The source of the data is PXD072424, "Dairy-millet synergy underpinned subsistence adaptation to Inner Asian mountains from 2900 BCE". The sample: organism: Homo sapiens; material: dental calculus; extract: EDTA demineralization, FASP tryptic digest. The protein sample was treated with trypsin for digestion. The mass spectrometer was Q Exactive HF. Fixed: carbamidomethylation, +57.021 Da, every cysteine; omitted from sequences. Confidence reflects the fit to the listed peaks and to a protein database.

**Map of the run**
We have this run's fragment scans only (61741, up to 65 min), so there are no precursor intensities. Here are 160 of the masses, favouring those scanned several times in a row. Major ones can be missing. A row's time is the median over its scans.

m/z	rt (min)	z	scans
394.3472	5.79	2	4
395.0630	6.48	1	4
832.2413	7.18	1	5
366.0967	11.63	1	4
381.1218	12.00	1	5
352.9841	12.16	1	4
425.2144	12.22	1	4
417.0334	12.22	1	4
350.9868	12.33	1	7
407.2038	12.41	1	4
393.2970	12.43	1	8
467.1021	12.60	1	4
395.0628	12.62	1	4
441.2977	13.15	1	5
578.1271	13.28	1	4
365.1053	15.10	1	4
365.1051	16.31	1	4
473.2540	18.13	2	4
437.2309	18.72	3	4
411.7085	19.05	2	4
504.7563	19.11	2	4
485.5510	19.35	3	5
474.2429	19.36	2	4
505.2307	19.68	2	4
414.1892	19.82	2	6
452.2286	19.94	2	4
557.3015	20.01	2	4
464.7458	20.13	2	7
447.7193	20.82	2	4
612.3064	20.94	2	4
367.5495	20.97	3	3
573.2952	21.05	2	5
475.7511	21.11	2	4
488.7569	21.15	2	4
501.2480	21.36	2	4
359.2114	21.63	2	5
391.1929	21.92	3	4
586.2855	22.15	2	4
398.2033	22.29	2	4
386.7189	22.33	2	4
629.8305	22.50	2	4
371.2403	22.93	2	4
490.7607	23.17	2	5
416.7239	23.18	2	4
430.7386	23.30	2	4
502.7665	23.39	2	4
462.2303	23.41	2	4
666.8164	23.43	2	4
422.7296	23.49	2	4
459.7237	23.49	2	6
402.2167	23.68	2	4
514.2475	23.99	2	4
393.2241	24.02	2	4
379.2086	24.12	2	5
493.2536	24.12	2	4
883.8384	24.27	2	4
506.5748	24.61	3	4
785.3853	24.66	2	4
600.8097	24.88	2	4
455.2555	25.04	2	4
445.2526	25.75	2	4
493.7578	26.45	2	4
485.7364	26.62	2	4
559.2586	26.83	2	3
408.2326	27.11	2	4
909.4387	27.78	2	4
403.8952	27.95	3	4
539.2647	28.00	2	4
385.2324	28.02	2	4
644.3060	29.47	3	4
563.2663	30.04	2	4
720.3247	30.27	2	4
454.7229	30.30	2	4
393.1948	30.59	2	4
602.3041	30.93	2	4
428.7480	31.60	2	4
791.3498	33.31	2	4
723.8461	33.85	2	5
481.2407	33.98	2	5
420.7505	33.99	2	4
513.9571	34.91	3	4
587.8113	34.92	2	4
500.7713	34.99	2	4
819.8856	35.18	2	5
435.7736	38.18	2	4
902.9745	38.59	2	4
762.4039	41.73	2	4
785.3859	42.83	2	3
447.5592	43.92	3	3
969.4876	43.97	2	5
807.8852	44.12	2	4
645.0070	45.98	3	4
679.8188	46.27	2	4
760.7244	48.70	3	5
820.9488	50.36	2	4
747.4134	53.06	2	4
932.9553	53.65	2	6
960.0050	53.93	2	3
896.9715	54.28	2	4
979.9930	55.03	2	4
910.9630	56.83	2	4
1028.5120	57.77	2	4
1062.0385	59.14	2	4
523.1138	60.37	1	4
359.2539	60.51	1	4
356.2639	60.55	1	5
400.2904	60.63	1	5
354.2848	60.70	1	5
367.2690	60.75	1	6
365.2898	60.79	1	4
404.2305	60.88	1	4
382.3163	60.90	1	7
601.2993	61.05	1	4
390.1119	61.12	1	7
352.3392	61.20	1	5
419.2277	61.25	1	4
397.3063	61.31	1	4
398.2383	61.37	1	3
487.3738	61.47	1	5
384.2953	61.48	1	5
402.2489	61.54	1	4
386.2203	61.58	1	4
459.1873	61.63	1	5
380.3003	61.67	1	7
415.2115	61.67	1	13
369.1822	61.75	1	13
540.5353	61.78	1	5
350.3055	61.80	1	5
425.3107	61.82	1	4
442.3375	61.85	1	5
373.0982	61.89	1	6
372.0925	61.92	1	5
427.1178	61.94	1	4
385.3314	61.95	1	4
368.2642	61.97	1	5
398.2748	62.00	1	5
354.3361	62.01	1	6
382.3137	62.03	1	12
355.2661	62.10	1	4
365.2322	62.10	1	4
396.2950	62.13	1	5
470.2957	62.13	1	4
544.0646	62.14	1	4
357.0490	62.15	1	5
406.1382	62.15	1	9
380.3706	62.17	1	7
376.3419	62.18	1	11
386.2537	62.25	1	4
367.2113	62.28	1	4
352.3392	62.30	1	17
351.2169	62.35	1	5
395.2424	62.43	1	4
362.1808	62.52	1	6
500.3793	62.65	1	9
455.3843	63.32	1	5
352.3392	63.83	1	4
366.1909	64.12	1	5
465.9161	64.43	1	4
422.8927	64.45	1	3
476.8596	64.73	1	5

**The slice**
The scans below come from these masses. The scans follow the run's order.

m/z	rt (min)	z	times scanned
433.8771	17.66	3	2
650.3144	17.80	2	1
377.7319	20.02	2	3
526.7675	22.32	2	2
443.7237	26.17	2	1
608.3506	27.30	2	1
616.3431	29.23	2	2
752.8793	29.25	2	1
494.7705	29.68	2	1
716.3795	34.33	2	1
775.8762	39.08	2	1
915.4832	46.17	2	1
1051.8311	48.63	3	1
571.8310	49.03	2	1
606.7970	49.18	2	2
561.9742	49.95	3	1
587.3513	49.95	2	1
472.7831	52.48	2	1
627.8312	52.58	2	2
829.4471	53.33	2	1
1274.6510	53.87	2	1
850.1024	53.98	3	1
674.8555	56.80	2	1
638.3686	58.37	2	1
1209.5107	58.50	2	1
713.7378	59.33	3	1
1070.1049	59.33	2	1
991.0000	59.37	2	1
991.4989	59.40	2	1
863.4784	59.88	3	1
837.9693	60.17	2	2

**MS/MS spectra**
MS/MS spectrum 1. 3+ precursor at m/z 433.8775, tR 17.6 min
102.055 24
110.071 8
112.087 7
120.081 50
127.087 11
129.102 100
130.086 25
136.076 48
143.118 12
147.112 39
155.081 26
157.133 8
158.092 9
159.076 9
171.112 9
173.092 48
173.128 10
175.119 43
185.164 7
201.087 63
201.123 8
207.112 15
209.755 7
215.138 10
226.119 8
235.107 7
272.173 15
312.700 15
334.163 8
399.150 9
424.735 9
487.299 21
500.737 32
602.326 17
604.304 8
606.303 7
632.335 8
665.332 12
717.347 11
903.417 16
Annotation:
y1 +R 175.12
y2 +P 272.17
y4 +SK 487.30
y5 +N(deam) 602.33
y6 +D 717.35
y8 +GQ(deam) 903.42
y9++ +P 500.74
y9+++ 334.16
b2 +AE 201.09
y1-NH3 158.09
a2 173.09
internal-PGQ(deam)D 399.15
E immonium 102.06
R-NH3 immonium 112.09
ID: AEVPGQ(deam)DN(deam)SKPR - 0.95

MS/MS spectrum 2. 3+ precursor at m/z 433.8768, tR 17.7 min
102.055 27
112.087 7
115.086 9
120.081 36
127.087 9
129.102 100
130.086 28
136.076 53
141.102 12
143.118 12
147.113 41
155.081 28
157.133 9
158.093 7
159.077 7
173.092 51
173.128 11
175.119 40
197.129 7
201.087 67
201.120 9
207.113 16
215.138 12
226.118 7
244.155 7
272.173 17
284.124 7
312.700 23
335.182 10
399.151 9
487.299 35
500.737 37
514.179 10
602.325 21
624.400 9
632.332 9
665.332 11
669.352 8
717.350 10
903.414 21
Same precursor as scan 1 and at about the same time. Recurring here: scan 1's b2, y1, y2, y4, y5, y6, y8 and y9++.
Annotation:
y1 +R 175.12
y2 +P 272.17
y4 +SK 487.30
y4++ 244.16
y5 +N(deam) 602.33
y6 +D 717.35
y8 +GQ(deam) 903.41
y9++ +P 500.74
b2 +AE 201.09
y1-NH3 158.09
a2 173.09
internal-PGQ(deam) 284.12
internal-PGQ(deam)D 399.15
internal-PGQ(deam)DN(deam) 514.18
E immonium 102.06
R-NH3 immonium 112.09
ID: AEVPGQ(deam)DN(deam)SKPR - 0.95

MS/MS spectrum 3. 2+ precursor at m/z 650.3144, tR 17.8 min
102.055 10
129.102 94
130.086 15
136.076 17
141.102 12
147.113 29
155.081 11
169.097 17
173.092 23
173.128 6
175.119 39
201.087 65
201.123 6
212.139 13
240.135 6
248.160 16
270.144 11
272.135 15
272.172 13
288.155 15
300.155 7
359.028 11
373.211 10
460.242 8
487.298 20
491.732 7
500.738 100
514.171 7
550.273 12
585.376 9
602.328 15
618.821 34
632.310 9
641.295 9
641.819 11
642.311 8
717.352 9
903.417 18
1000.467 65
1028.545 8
The same neutral mass as scan 1, at another charge and at about the same time. Shared peaks include scan 1's b2, y1, y2, y4, y5, y6, y8 and y9++.
Annotation:
y1 +R 175.12
y2 +P 272.17
y4 +SK 487.30
y5 +N(deam) 602.33
y6 +D 717.35
y8 +GQ(deam) 903.42
y9 +P 1000.47
y9++ 500.74
y10++ +V 550.27
b2 +AE 201.09
b3 +V 300.16
y9-H2O++ 491.73
a2 173.09
internal-PG 155.08
E immonium 102.06
ID: AEVPGQ(deam)DN(deam)SKPR - 0.98

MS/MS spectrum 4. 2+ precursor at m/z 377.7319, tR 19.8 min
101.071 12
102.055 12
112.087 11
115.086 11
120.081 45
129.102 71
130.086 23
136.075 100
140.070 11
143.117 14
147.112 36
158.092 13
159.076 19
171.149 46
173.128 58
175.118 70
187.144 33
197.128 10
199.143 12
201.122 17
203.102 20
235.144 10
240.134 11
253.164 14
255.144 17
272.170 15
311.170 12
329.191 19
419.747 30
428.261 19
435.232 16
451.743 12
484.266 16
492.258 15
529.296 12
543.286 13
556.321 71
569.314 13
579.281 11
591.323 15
Annotation:
y1 +R 175.12
y4 +GPV 428.26
y6 +GA 556.32
b2 +VP 197.13
y1-NH3 158.09
R-NH3 immonium 112.09
ID: VPGAGPVR at M+2 - 0.35

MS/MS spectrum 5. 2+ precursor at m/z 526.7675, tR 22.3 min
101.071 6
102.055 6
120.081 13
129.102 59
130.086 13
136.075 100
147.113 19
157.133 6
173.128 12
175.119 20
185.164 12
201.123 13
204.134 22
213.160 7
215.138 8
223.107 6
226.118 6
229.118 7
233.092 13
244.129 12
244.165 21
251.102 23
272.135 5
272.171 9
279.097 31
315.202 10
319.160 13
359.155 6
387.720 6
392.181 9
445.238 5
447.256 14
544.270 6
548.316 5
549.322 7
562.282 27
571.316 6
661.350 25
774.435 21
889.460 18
Annotation:
y1 +K 147.11
y2 +G 204.13
y3 +D 319.16
y4 +K 447.26
y5 +D 562.28
y6 +V 661.35
y7 +L 774.44
y7++ 387.72
y8 +D 889.46
y8++ 445.24
b2 +YD 279.10
b3 +L 392.18
y1-H2O 129.10
y1-NH3 130.09
y5-H2O 544.27
a2 251.10
internal-LV-CO 185.16
internal-DL-CO 201.12
internal-LV 213.16
internal-DL 229.12
internal-DK 244.13
internal-DKD 359.16
Y immonium 136.08
ID: YDLVDKDGK - 0.99

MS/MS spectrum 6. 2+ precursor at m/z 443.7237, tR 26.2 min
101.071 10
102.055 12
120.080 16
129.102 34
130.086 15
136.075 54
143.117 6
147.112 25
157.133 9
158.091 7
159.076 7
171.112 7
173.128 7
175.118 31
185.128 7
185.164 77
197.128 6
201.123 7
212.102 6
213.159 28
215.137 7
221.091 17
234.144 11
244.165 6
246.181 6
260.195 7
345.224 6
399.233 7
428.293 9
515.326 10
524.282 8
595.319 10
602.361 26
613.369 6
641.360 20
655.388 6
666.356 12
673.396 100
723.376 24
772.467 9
Annotation:
y1 +R 175.12
y4 +TFT 524.28
y5 +A 595.32
y6 +A 666.36
y7 +G 723.38
b2 +YG 221.09
y1-NH3 158.09
F immonium 120.08
Y immonium 136.08
ID: YGAATFTR - 0.95

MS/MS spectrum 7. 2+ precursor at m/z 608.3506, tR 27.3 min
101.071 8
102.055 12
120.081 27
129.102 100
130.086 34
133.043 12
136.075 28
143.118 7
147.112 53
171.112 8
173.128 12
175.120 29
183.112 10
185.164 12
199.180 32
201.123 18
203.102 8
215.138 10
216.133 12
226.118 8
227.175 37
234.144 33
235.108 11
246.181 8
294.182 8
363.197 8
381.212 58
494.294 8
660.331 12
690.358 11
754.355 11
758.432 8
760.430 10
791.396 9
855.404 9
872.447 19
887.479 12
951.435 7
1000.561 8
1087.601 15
Annotation:
y1 +K 147.11
y2 +V 246.18
y7 758.43
y8 +E 887.48
y9 +I 1000.56
y10 +S 1087.60
b2 +KS 216.13
y1-H2O 129.10
y1-NH3 130.09
Q immonium 101.07
E immonium 102.06
ID: KSIEALQEAVK - 0.99

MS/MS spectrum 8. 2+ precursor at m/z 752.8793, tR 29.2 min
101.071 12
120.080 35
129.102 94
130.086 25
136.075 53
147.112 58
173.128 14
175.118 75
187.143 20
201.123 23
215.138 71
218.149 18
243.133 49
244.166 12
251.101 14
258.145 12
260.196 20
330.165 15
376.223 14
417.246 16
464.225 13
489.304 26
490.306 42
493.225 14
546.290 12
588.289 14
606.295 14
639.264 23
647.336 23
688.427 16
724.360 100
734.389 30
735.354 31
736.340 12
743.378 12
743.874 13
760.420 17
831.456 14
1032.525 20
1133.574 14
Annotation:
y1 +K 147.11
y4 +AAQ 417.25
y5 +E 546.29
y6 +T 647.34
y7 +L 760.42
y8 +A 831.46
y10 +SN 1032.53
y11 +T 1133.57
b2 +IE 243.13
y1-H2O 129.10
y1-NH3 130.09
y2-NH3 258.15
a2 215.14
p-H2O++ 743.87
Q immonium 101.07
ID: IEETSNALTEAAQK - 0.99

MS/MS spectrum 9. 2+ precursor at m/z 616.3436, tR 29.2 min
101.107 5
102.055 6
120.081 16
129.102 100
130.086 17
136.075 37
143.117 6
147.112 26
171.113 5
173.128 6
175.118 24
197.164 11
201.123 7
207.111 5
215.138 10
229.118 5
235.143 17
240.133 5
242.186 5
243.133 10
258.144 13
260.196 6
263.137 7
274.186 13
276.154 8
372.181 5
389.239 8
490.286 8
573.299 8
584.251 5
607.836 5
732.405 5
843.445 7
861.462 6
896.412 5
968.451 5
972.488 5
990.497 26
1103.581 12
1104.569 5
Annotation:
y1 +K 147.11
y2 +E 276.15
y3 +L 389.24
y4 +T 490.29
y7 +Q(deam)Q(deam)L 861.46
y8 +E 990.50
y9 +I 1103.58
b2 +KI 242.19
b7 843.45
y1-H2O 129.10
y1-NH3 130.09
y2-H2O 258.14
y8-H2O 972.49
a1 101.11
E immonium 102.06
ID: KIEQ(deam)Q(deam)LTLEK - 0.99

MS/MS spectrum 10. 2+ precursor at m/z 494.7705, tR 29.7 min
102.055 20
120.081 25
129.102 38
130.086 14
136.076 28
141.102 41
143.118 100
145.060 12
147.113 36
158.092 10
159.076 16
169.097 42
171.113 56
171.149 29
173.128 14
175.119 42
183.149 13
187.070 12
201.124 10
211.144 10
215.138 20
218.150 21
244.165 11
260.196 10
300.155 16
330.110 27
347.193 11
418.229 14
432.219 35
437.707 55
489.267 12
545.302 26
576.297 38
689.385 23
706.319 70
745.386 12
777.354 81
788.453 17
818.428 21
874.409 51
Annotation:
y1 +K 147.11
y2 +A 218.15
y3 +Q(deam) 347.19
y4 +A 418.23
y5 +A 489.27
y6 +S 576.30
y7 +L 689.39
y8 +E 818.43
b2 +GL 171.11
b3 +E 300.16
y1-H2O 129.10
y1-NH3 130.09
y2-NH3 201.12
a2 143.12
E immonium 102.06
ID: GLELSAAQ(deam)AK - 0.99

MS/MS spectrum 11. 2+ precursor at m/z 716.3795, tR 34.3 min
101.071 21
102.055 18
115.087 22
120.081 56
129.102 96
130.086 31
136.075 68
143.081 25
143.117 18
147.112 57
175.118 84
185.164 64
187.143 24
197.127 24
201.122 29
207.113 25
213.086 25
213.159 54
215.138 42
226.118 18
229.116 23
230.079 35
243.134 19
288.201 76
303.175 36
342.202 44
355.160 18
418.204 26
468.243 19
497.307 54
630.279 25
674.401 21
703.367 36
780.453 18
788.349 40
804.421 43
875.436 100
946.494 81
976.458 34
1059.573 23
Annotation:
y1 +R 175.12
y2 +L 288.20
y7 703.37
y8 +T 804.42
y10 +AA 946.49
y11 +L 1059.57
b2 +AA 143.08
b4-H2O 355.16
b5-H2O 468.24
a2 115.09
E immonium 102.06
ID: AAETLAATGVSGDLR - 0.99

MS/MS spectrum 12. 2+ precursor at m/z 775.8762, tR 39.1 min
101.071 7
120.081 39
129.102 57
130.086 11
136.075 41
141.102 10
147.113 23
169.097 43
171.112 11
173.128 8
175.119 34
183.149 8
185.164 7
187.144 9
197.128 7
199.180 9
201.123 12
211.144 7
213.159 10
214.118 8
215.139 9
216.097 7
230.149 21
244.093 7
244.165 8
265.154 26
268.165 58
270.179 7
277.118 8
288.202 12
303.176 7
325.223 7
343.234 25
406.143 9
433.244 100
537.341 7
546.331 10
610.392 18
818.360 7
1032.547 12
Annotation: nothing assigned
ID: unidentified

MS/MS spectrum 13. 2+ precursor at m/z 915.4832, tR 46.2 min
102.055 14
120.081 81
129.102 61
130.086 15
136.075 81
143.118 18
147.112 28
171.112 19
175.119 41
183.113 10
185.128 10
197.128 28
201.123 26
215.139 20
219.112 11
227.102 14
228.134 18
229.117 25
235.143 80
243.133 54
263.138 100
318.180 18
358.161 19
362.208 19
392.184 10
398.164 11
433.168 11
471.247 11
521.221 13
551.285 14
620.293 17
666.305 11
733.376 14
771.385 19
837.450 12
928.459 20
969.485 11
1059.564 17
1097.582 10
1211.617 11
Annotation:
y7 771.39
y9 +PT 969.49
y10 +K 1097.58
b2 +VY 263.14
b3 +V 362.21
b5 +EE 620.29
b6 +L 733.38
b9 +KPT 1059.56
y2-H2O 243.13
y4-NH3 471.25
a2 235.14
internal-VE-CO 201.12
internal-PE 227.10
internal-NL 228.13
internal-VE 229.12
internal-VEE 358.16
internal-YVE 392.18
internal-PEGN 398.16
internal-YVEE 521.22
E immonium 102.06
Y immonium 136.08
ID: VYVEELKPTPEGNLEI - 0.90

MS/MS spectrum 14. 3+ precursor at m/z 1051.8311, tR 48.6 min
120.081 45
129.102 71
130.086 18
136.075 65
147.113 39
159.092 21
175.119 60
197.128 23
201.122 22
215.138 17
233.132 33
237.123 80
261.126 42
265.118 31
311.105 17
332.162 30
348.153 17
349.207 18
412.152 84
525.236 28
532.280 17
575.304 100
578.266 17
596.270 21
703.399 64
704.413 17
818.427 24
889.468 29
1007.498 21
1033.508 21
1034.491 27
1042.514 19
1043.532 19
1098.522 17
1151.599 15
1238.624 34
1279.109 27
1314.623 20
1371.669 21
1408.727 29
Annotation:
y1 +K 147.11
y3 +TT 349.21
y5 +PE 575.30
y6 +K 703.40
y7 +D 818.43
y8 +A 889.47
y10 +VY 1151.60
y11 +S 1238.62
y13 +GL 1408.73
y19++ 1098.52
y22++ +FDV 1279.11
y23++ +A 1314.62
b2 +TY 265.12
b3 +M(ox) 412.15
b4 +L 525.24
b5 +A 596.27
y1-H2O 129.10
y1-NH3 130.09
b3-CH4SO 348.15
b5-H2O 578.27
a2 237.12
internal-LS 201.12
internal-M(ox)L-CO 233.13
internal-M(ox)L 261.13
internal-YM(ox) 311.11
internal-M(ox)LA 332.16
F immonium 120.08
Y immonium 136.08
W immonium 159.09
ID: TYM(ox)LAFDVNDEKN(deam)WGLSVYADKPETTK at M+1 - 0.50; alternatively TYM(ox)LAFDVN(deam)DEKNWGLSVYADKPETTK at M+1 - 0.40

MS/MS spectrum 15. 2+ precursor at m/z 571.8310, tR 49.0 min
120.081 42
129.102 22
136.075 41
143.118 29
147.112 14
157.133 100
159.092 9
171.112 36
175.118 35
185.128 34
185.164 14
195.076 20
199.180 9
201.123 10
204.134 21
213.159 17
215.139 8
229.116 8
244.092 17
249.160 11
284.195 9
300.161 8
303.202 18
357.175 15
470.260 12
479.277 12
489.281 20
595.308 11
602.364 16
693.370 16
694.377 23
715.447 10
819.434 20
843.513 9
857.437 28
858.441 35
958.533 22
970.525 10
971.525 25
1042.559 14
Annotation:
y1 +K 147.11
y2 +G 204.13
y3 +V 303.20
y4 +W 489.28
y5 +L 602.36
y6 +I 715.45
y8 +GA 843.51
y9 +D 958.53
b2 +AL 185.13
b4 +DG 357.18
y1-H2O 129.10
a2 157.13
internal-DGA 244.09
W immonium 159.09
ID: ALDGAILWVGK - 0.99

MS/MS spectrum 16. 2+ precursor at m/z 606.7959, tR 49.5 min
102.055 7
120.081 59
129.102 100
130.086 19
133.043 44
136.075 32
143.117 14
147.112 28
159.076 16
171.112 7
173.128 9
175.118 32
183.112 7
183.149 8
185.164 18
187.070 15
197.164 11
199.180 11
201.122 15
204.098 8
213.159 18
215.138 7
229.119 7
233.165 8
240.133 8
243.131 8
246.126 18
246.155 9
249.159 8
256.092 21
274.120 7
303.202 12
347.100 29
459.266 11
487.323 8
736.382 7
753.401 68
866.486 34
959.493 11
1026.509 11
Annotation:
y1 +R 175.12
y2 +A 246.16
y4 +NV 459.27
y6 +FF 753.40
y7 +L 866.49
y8 +C 1026.51
b2 +DA 187.07
b3 +C 347.10
a2 159.08
F immonium 120.08
C(cam) immonium 133.04
ID: DACLFFNVAR - 0.99

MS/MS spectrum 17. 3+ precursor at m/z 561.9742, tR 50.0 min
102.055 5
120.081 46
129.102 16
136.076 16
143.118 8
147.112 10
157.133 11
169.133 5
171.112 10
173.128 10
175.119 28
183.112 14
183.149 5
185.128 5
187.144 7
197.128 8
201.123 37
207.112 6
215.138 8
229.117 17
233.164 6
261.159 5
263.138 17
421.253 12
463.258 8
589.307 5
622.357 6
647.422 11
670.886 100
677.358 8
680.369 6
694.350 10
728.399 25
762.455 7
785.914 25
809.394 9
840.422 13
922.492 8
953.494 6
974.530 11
Annotation:
y1 +R 175.12
y3 +FV 421.25
y5 +LI 647.42
y6 +D 762.46
y8 +PD 974.53
y10++ +IR 622.36
y11++ +P 670.89
y12++ +D 728.40
y13++ +D 785.91
b2 +LD 229.12
a2 201.12
internal-IF-CO 233.16
internal-IF 261.16
internal-PIRPDD 694.35
F immonium 120.08
ID: LDDPIRPDDLIFVR - 0.99

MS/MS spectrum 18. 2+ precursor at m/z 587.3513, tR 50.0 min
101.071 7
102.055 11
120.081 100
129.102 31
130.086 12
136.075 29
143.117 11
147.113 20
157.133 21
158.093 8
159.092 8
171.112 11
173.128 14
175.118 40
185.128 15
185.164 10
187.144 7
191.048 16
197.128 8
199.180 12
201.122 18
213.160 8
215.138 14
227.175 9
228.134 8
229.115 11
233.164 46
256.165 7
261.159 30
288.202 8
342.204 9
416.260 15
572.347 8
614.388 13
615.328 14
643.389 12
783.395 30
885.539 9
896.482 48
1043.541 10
Annotation:
y1 +R 175.12
y6 572.35
y7 +A 643.39
y1-NH3 158.09
b2-CH4SO 197.13
b6-NH3++ 342.20
ID: M(ox)LRIAVIGAGR at M+1 - 0.70

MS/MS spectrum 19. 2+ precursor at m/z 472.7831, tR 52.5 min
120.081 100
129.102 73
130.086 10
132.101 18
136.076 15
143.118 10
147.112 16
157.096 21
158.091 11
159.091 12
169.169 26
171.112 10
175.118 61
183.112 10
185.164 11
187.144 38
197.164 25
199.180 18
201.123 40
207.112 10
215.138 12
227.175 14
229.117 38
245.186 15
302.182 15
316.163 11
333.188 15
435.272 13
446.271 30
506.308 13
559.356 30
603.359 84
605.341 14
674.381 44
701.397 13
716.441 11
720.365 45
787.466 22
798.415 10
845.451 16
Annotation:
y1 +R 175.12
y3 +FL 435.27
y4 +A 506.31
y5 +P 603.36
y5++ 302.18
y6 +I 716.44
b2 +LD 229.12
y1-NH3 158.09
a2 201.12
internal-PAF 316.16
F immonium 120.08
ID: LDIPAFLR - 0.90

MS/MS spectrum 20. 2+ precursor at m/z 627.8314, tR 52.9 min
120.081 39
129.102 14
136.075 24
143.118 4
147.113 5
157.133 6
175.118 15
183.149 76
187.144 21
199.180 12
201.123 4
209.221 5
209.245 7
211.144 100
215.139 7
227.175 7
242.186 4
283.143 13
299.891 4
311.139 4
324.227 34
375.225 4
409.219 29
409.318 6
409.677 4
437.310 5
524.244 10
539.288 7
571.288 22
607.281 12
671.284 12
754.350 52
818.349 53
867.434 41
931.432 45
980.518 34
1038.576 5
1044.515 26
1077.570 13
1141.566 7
Annotation:
y1 +R 175.12
y3 +SF 409.22
y4 +N(deam) 524.24
y5 +M(ox) 671.28
y6 +F 818.35
y6++ 409.68
y7 +L 931.43
y8 +L 1044.52
y9 +P 1141.57
y9++ 571.29
b2 +LP 211.14
b3 +L 324.23
b4 +L 437.31
y5-CH4SO 607.28
y6-CH4SO 754.35
y7-CH4SO 867.43
y8-CH4SO 980.52
y9-CH4SO 1077.57
y9-CH4SO++ 539.29
a2 183.15
a4 409.32
internal-LL-CO 199.18
internal-LL 227.18
F immonium 120.08
ID: LPLLFM(ox)N(deam)SFR - 0.99

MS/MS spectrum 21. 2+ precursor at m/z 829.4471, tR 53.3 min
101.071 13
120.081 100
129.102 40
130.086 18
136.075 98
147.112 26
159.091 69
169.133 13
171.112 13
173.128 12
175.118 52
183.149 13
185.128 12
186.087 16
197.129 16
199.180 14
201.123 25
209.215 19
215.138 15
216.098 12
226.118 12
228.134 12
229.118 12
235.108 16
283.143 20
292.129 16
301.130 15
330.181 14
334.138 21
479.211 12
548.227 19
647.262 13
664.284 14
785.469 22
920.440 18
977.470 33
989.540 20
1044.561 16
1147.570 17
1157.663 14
Annotation:
y1 +R 175.12
y10 1044.56
a1 101.07
ID: QAVESVLADLDAGTLR - 0.60

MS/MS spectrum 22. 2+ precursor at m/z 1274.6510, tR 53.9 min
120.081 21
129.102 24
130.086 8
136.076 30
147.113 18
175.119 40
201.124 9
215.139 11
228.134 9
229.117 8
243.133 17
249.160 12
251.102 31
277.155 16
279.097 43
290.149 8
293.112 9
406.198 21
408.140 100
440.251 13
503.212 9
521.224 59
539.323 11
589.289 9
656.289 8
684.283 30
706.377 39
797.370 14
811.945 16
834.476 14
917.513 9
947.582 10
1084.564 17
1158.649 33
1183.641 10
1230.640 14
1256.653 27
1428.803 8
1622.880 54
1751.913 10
Annotation:
y1 +K 147.11
y6 706.38
y7 +K 834.48
y9 +SY 1084.56
y10 +V 1183.64
y14 1622.88
y14++ 811.95
y15 +E 1751.91
b2 +DY 279.10
b3 +E 408.14
b4 +L 521.22
b5 +Y 684.28
b6 +L 797.37
y1-H2O 129.10
y1-NH3 130.09
b4-H2O 503.21
a2 251.10
a5 656.29
internal-TL 215.14
internal-QV 228.13
internal-EL 243.13
internal-LY-CO 249.16
internal-LY 277.16
internal-YE 293.11
internal-YEL 406.20
internal-PTLQ 440.25
F immonium 120.08
Y immonium 136.08
ID: DYELYLEPTLQVSYKPTDFVK - 0.99

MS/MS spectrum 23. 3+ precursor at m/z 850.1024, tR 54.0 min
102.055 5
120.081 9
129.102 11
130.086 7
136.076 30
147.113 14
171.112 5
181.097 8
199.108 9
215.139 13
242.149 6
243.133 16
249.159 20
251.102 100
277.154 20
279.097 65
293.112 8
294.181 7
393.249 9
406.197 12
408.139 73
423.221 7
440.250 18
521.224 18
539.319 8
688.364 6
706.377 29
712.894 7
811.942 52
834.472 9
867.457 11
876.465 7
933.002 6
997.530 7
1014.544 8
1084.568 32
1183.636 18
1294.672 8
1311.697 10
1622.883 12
Same neutral mass as scan 22, at another charge and at about the same time. Shared peaks include that scan's b4, y1, y6, y7, y9, y10, y14 and y14++.
Annotation:
y1 +K 147.11
y3 +FV 393.25
y6 +PTD 706.38
y7 +K 834.47
y8 +Y 997.53
y9 +S 1084.57
y10 +V 1183.64
y11 +Q 1311.70
y12++ +L 712.89
y14 +PT 1622.88
y14++ 811.94
y15++ +E 876.47
y16++ +L 933.00
y17++ +Y 1014.54
b2 +DY 279.10
b3 +E 408.14
b4 +L 521.22
y1-H2O 129.10
y1-NH3 130.09
y6-H2O 688.36
y11-NH3 1294.67
y15-H2O++ 867.46
a2 251.10
internal-PT-CO 171.11
internal-PT-H2O 181.10
internal-PT 199.11
internal-TL 215.14
internal-LQ 242.15
internal-EL 243.13
internal-LY-CO 249.16
internal-LY 277.15
internal-YE 293.11
internal-YEL 406.20
internal-PTLQ 440.25
internal-PTLQV 539.32
E immonium 102.06
F immonium 120.08
Y immonium 136.08
ID: DYELYLEPTLQVSYKPTDFVK - 0.99

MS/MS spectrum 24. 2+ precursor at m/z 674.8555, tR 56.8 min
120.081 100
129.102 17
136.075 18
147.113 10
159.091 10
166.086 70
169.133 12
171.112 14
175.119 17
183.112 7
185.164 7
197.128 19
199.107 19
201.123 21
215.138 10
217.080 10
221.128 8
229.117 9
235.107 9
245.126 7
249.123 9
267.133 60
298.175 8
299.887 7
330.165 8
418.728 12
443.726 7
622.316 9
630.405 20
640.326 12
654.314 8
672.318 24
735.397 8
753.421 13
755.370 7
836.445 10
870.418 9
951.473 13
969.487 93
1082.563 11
Annotation:
y1 +F 166.09
y2 +T 267.13
b2 +VP 197.13
b3 +T 298.18
b7 640.33
b10 +LTD 969.49
b11 +L 1082.56
y2-H2O 249.12
b7-H2O 622.32
b8-H2O 735.40
b9-H2O 836.45
b10-H2O 951.47
a2 169.13
internal-PT-CO 171.11
internal-SL-H2O 183.11
internal-PT 199.11
internal-SL 201.12
internal-LT 215.14
internal-TD 217.08
internal-DL 229.12
internal-LTD 330.17
F immonium 120.08
ID: VPTPTGSLTDLTF - 0.99

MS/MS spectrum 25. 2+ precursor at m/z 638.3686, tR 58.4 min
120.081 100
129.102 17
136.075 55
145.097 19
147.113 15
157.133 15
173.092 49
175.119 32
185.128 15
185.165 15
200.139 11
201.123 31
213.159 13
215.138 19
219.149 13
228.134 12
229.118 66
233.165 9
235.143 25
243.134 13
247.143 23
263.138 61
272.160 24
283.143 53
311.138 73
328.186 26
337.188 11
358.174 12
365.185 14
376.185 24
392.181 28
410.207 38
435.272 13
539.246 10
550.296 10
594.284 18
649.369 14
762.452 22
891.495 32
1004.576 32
Annotation:
y1 +R 175.12
y3 +LF 435.27
y4 +D 550.30
y5 +V 649.37
y6 +I 762.45
y7 +Q(deam) 891.50
y8 +L 1004.58
b2 +TA 173.09
b3 +V 272.16
a2 145.10
internal-IVD 328.19
internal-DLF 376.19
F immonium 120.08
ID: TAVLQ(deam)IVDLFR - 0.99

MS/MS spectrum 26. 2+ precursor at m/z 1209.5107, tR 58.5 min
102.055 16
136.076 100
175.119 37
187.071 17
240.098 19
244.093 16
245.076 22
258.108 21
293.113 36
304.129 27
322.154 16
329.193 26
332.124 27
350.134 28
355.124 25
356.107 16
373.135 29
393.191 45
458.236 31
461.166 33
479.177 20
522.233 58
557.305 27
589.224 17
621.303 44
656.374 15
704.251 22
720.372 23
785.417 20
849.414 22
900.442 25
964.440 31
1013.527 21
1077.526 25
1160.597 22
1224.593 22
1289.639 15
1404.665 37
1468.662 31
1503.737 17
Annotation:
y1 +R 175.12
y2 +M(ox) 322.15
y3 +A 393.19
y4 +E 522.23
y5 +V 621.30
y6 +V 720.37
y7 +E 849.41
y8 +D 964.44
y9 +L 1077.53
y10 +F 1224.59
y12 +DE 1468.66
b2 +EG 187.07
b3 +Y 350.13
b4 +E 479.18
y3-CH4SO 329.19
y4-CH4SO 458.24
y5-CH4SO 557.31
y6-CH4SO 656.37
y7-CH4SO 785.42
y8-CH4SO 900.44
y9-CH4SO 1013.53
y10-CH4SO 1160.60
y11-CH4SO 1289.64
y12-CH4SO 1404.67
y13-CH4SO 1503.74
b3-H2O 332.12
b4-H2O 461.17
b5-H2O 589.22
b6-H2O 704.25
a1 102.06
internal-EQ-H2O 240.10
internal-QD 244.09
internal-DE 245.08
internal-EQ 258.11
internal-YE 293.11
internal-EQD-H2O 355.12
internal-EQD 373.14
Y immonium 136.08
ID: EGYEQDEVDEFLDEVVEAM(ox)R - 0.99

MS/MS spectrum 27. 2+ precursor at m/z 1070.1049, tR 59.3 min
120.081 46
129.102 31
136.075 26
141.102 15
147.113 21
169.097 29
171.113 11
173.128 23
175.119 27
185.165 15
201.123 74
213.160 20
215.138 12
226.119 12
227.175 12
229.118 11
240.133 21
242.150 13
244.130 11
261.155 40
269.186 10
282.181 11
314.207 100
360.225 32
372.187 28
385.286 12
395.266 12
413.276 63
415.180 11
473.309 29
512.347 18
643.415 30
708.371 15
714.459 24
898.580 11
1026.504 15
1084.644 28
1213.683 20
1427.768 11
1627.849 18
Annotation:
y1 +K 147.11
y2 +N 261.16
y3 +V 360.23
y4 +I 473.31
y6 +GL 643.42
y7 +A 714.46
y9 +AL 898.58
y11 +GE 1084.64
y12 +E 1213.68
y14 +DV 1427.77
y16 +AE 1627.85
b2 +SL 201.12
b3 +L 314.21
b4 +V 413.28
b5 +V 512.35
y1-H2O 129.10
y2-NH3 244.13
b4-H2O 395.27
a2 173.13
internal-VA 171.11
internal-LV-CO 185.17
internal-LV 213.16
internal-LL 227.18
internal-VE 229.12
internal-LAG 242.15
internal-VAED 415.18
ID: SLLVVAEDVEGEALAGLIVNK - 0.99

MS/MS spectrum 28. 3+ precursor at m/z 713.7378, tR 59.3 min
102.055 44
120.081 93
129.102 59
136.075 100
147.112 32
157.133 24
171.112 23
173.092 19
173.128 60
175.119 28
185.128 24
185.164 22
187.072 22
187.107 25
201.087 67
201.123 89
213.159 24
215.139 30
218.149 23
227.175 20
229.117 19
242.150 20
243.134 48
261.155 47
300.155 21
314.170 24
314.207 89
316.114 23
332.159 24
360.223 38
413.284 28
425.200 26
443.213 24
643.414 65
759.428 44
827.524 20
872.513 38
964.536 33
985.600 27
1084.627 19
The same neutral mass as scan 27, in a different charge state and at about the same time. Recurring here: that scan's b2, b3, y1, y2, y3, y6 and y11.
Annotation:
y1 +K 147.11
y2 +N 261.16
y3 +V 360.22
y6 +GLI 643.41
y8 +LA 827.52
y11 +GEA 1084.63
b2 +SL 201.12
b3 +L 314.21
y1-H2O 129.10
a2 173.13
internal-LAG 242.15
internal-VAE 300.16
internal-EAL 314.17
internal-AED 316.11
E immonium 102.06
ID: SLLVVAEDVEGEALAGLIVNK - 0.90

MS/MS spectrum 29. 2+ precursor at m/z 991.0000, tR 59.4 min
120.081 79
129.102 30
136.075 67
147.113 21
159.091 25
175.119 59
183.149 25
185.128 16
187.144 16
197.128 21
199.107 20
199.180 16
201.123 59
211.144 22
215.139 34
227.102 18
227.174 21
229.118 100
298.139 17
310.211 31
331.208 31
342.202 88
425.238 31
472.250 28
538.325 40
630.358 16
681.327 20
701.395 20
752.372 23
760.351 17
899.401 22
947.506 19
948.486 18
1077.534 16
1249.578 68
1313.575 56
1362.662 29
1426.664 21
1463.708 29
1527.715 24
Annotation:
y1 +R 175.12
y6 681.33
y7 +A 752.37
y8 +M(ox) 899.40
b2 +DI 229.12
b3 +L 342.20
y9-CH4SO 948.49
y10-CH4SO 1077.53
b5-H2O 538.33
a2 201.12
F immonium 120.08
ID: DILLTIGNEIM(ox)ASANSFR - 0.90

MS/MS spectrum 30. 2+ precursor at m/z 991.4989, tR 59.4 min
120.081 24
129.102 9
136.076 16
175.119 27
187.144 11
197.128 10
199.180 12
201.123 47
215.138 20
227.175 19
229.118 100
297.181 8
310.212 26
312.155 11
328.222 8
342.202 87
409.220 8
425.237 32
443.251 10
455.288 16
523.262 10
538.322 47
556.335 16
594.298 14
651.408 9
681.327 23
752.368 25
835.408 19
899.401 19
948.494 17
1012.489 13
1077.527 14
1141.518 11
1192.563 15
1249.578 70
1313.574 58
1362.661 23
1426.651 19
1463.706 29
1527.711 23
Relative to scan 29, the neutral mass is about 1.00 Da heavier. The peaks in common include scan 29's b2, b3, y1, y6, y7 and y8.
Annotation:
y1 +R 175.12
y3 +SF 409.22
y4 +N 523.26
y5 +A 594.30
y6 +S 681.33
y7 +A 752.37
y8 +M(ox) 899.40
y9 +I 1012.49
y10 +E 1141.52
y12 +GN(deam) 1313.57
y13 +I 1426.65
y14 +T 1527.71
b2 +DI 229.12
b3 +L 342.20
b4 +L 455.29
b5 +T 556.34
y8-CH4SO 835.41
y9-CH4SO 948.49
y10-CH4SO 1077.53
y11-CH4SO 1192.56
y12-CH4SO 1249.58
y13-CH4SO 1362.66
y14-CH4SO 1463.71
b5-H2O 538.32
b6-H2O 651.41
a2 201.12
internal-LT-CO 187.14
internal-LT-H2O 197.13
internal-IL-CO 199.18
internal-LT 215.14
internal-IL 227.18
internal-LLT-H2O 310.21
internal-LLT 328.22
F immonium 120.08
ID: DILLTIGN(deam)EIM(ox)ASANSFR - 0.98

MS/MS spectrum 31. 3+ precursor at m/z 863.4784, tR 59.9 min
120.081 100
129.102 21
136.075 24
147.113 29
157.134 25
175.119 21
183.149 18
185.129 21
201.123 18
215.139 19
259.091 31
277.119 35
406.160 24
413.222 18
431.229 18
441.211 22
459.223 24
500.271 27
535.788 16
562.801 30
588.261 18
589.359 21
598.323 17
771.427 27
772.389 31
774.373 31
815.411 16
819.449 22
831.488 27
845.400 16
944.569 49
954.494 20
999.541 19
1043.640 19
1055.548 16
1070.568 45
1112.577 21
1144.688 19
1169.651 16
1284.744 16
Annotation:
y1 +K 147.11
y5 589.36
y7 +EL 831.49
y8 +L 944.57
y9 +V 1043.64
y10 +T 1144.69
b2 +AL 185.13
b7 771.43
b9 +LD 999.54
b9++ 500.27
b10 +A 1070.57
b10++ 535.79
b11 +V 1169.65
y1-H2O 129.10
y12-CH4SO 1284.74
a2 157.13
ID: ALSKEEILDAVAGM(ox)TVLELSELIK - 0.90

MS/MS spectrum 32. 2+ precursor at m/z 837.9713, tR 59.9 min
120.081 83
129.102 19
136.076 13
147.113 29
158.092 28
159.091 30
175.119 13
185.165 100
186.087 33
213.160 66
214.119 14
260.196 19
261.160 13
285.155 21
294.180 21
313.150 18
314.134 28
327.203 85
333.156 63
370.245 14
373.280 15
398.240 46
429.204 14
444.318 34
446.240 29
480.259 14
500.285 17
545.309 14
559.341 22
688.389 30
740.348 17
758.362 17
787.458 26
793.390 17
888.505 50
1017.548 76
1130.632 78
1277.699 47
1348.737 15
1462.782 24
Annotation:
y1 +K 147.11
y2 +L 260.20
y3 +L 373.28
y4 +A 444.32
y5 +D 559.34
y6 +E 688.39
y7 +V 787.46
y8 +T 888.51
y9 +E 1017.55
y10 +L 1130.63
y11 +F 1277.70
y12 +A 1348.74
y13 +N 1462.78
b2 +LV 213.16
b3 +N 327.20
b4 +A 398.24
b5 +F 545.31
y1-H2O 129.10
a2 185.17
a4 370.25
internal-NA-CO 158.09
internal-NA 186.09
internal-VN 214.12
internal-FL 261.16
internal-VNA 285.16
internal-NAF 333.16
internal-NAFL 446.24
F immonium 120.08
ID: LVNAFLETVEDALLK - 0.99

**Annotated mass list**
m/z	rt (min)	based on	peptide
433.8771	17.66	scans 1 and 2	AEVPGQ(deam)DN(deam)SKPR
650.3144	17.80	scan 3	AEVPGQ(deam)DN(deam)SKPR
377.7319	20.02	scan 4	VPGAGPVR at M+2 (only a guess)
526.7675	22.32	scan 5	YDLVDKDGK
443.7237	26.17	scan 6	YGAATFTR
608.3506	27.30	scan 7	KSIEALQEAVK
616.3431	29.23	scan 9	KIEQ(deam)Q(deam)LTLEK
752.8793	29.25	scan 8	IEETSNALTEAAQK
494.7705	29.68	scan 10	GLELSAAQ(deam)AK
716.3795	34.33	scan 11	AAETLAATGVSGDLR
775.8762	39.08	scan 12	not assigned
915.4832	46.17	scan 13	VYVEELKPTPEGNLEI
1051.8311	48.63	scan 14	TYM(ox)LAFDVNDEKN(deam)WGLSVYADKPETTK at M+1 (uncertain)
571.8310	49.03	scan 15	ALDGAILWVGK
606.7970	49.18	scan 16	DACLFFNVAR
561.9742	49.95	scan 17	LDDPIRPDDLIFVR
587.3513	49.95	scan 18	M(ox)LRIAVIGAGR at M+1 (uncertain)
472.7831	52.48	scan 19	LDIPAFLR
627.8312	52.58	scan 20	LPLLFM(ox)N(deam)SFR
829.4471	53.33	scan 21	QAVESVLADLDAGTLR (uncertain)
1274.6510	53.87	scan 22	DYELYLEPTLQVSYKPTDFVK
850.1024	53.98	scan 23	DYELYLEPTLQVSYKPTDFVK
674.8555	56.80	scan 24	VPTPTGSLTDLTF
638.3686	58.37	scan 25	TAVLQ(deam)IVDLFR
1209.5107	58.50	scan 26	EGYEQDEVDEFLDEVVEAM(ox)R
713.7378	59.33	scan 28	SLLVVAEDVEGEALAGLIVNK
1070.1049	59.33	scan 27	SLLVVAEDVEGEALAGLIVNK
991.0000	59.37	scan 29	DILLTIGNEIM(ox)ASANSFR
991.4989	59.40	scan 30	DILLTIGN(deam)EIM(ox)ASANSFR
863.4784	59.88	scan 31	ALSKEEILDAVAGM(ox)TVLELSELIK
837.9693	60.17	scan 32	LVNAFLETVEDALLK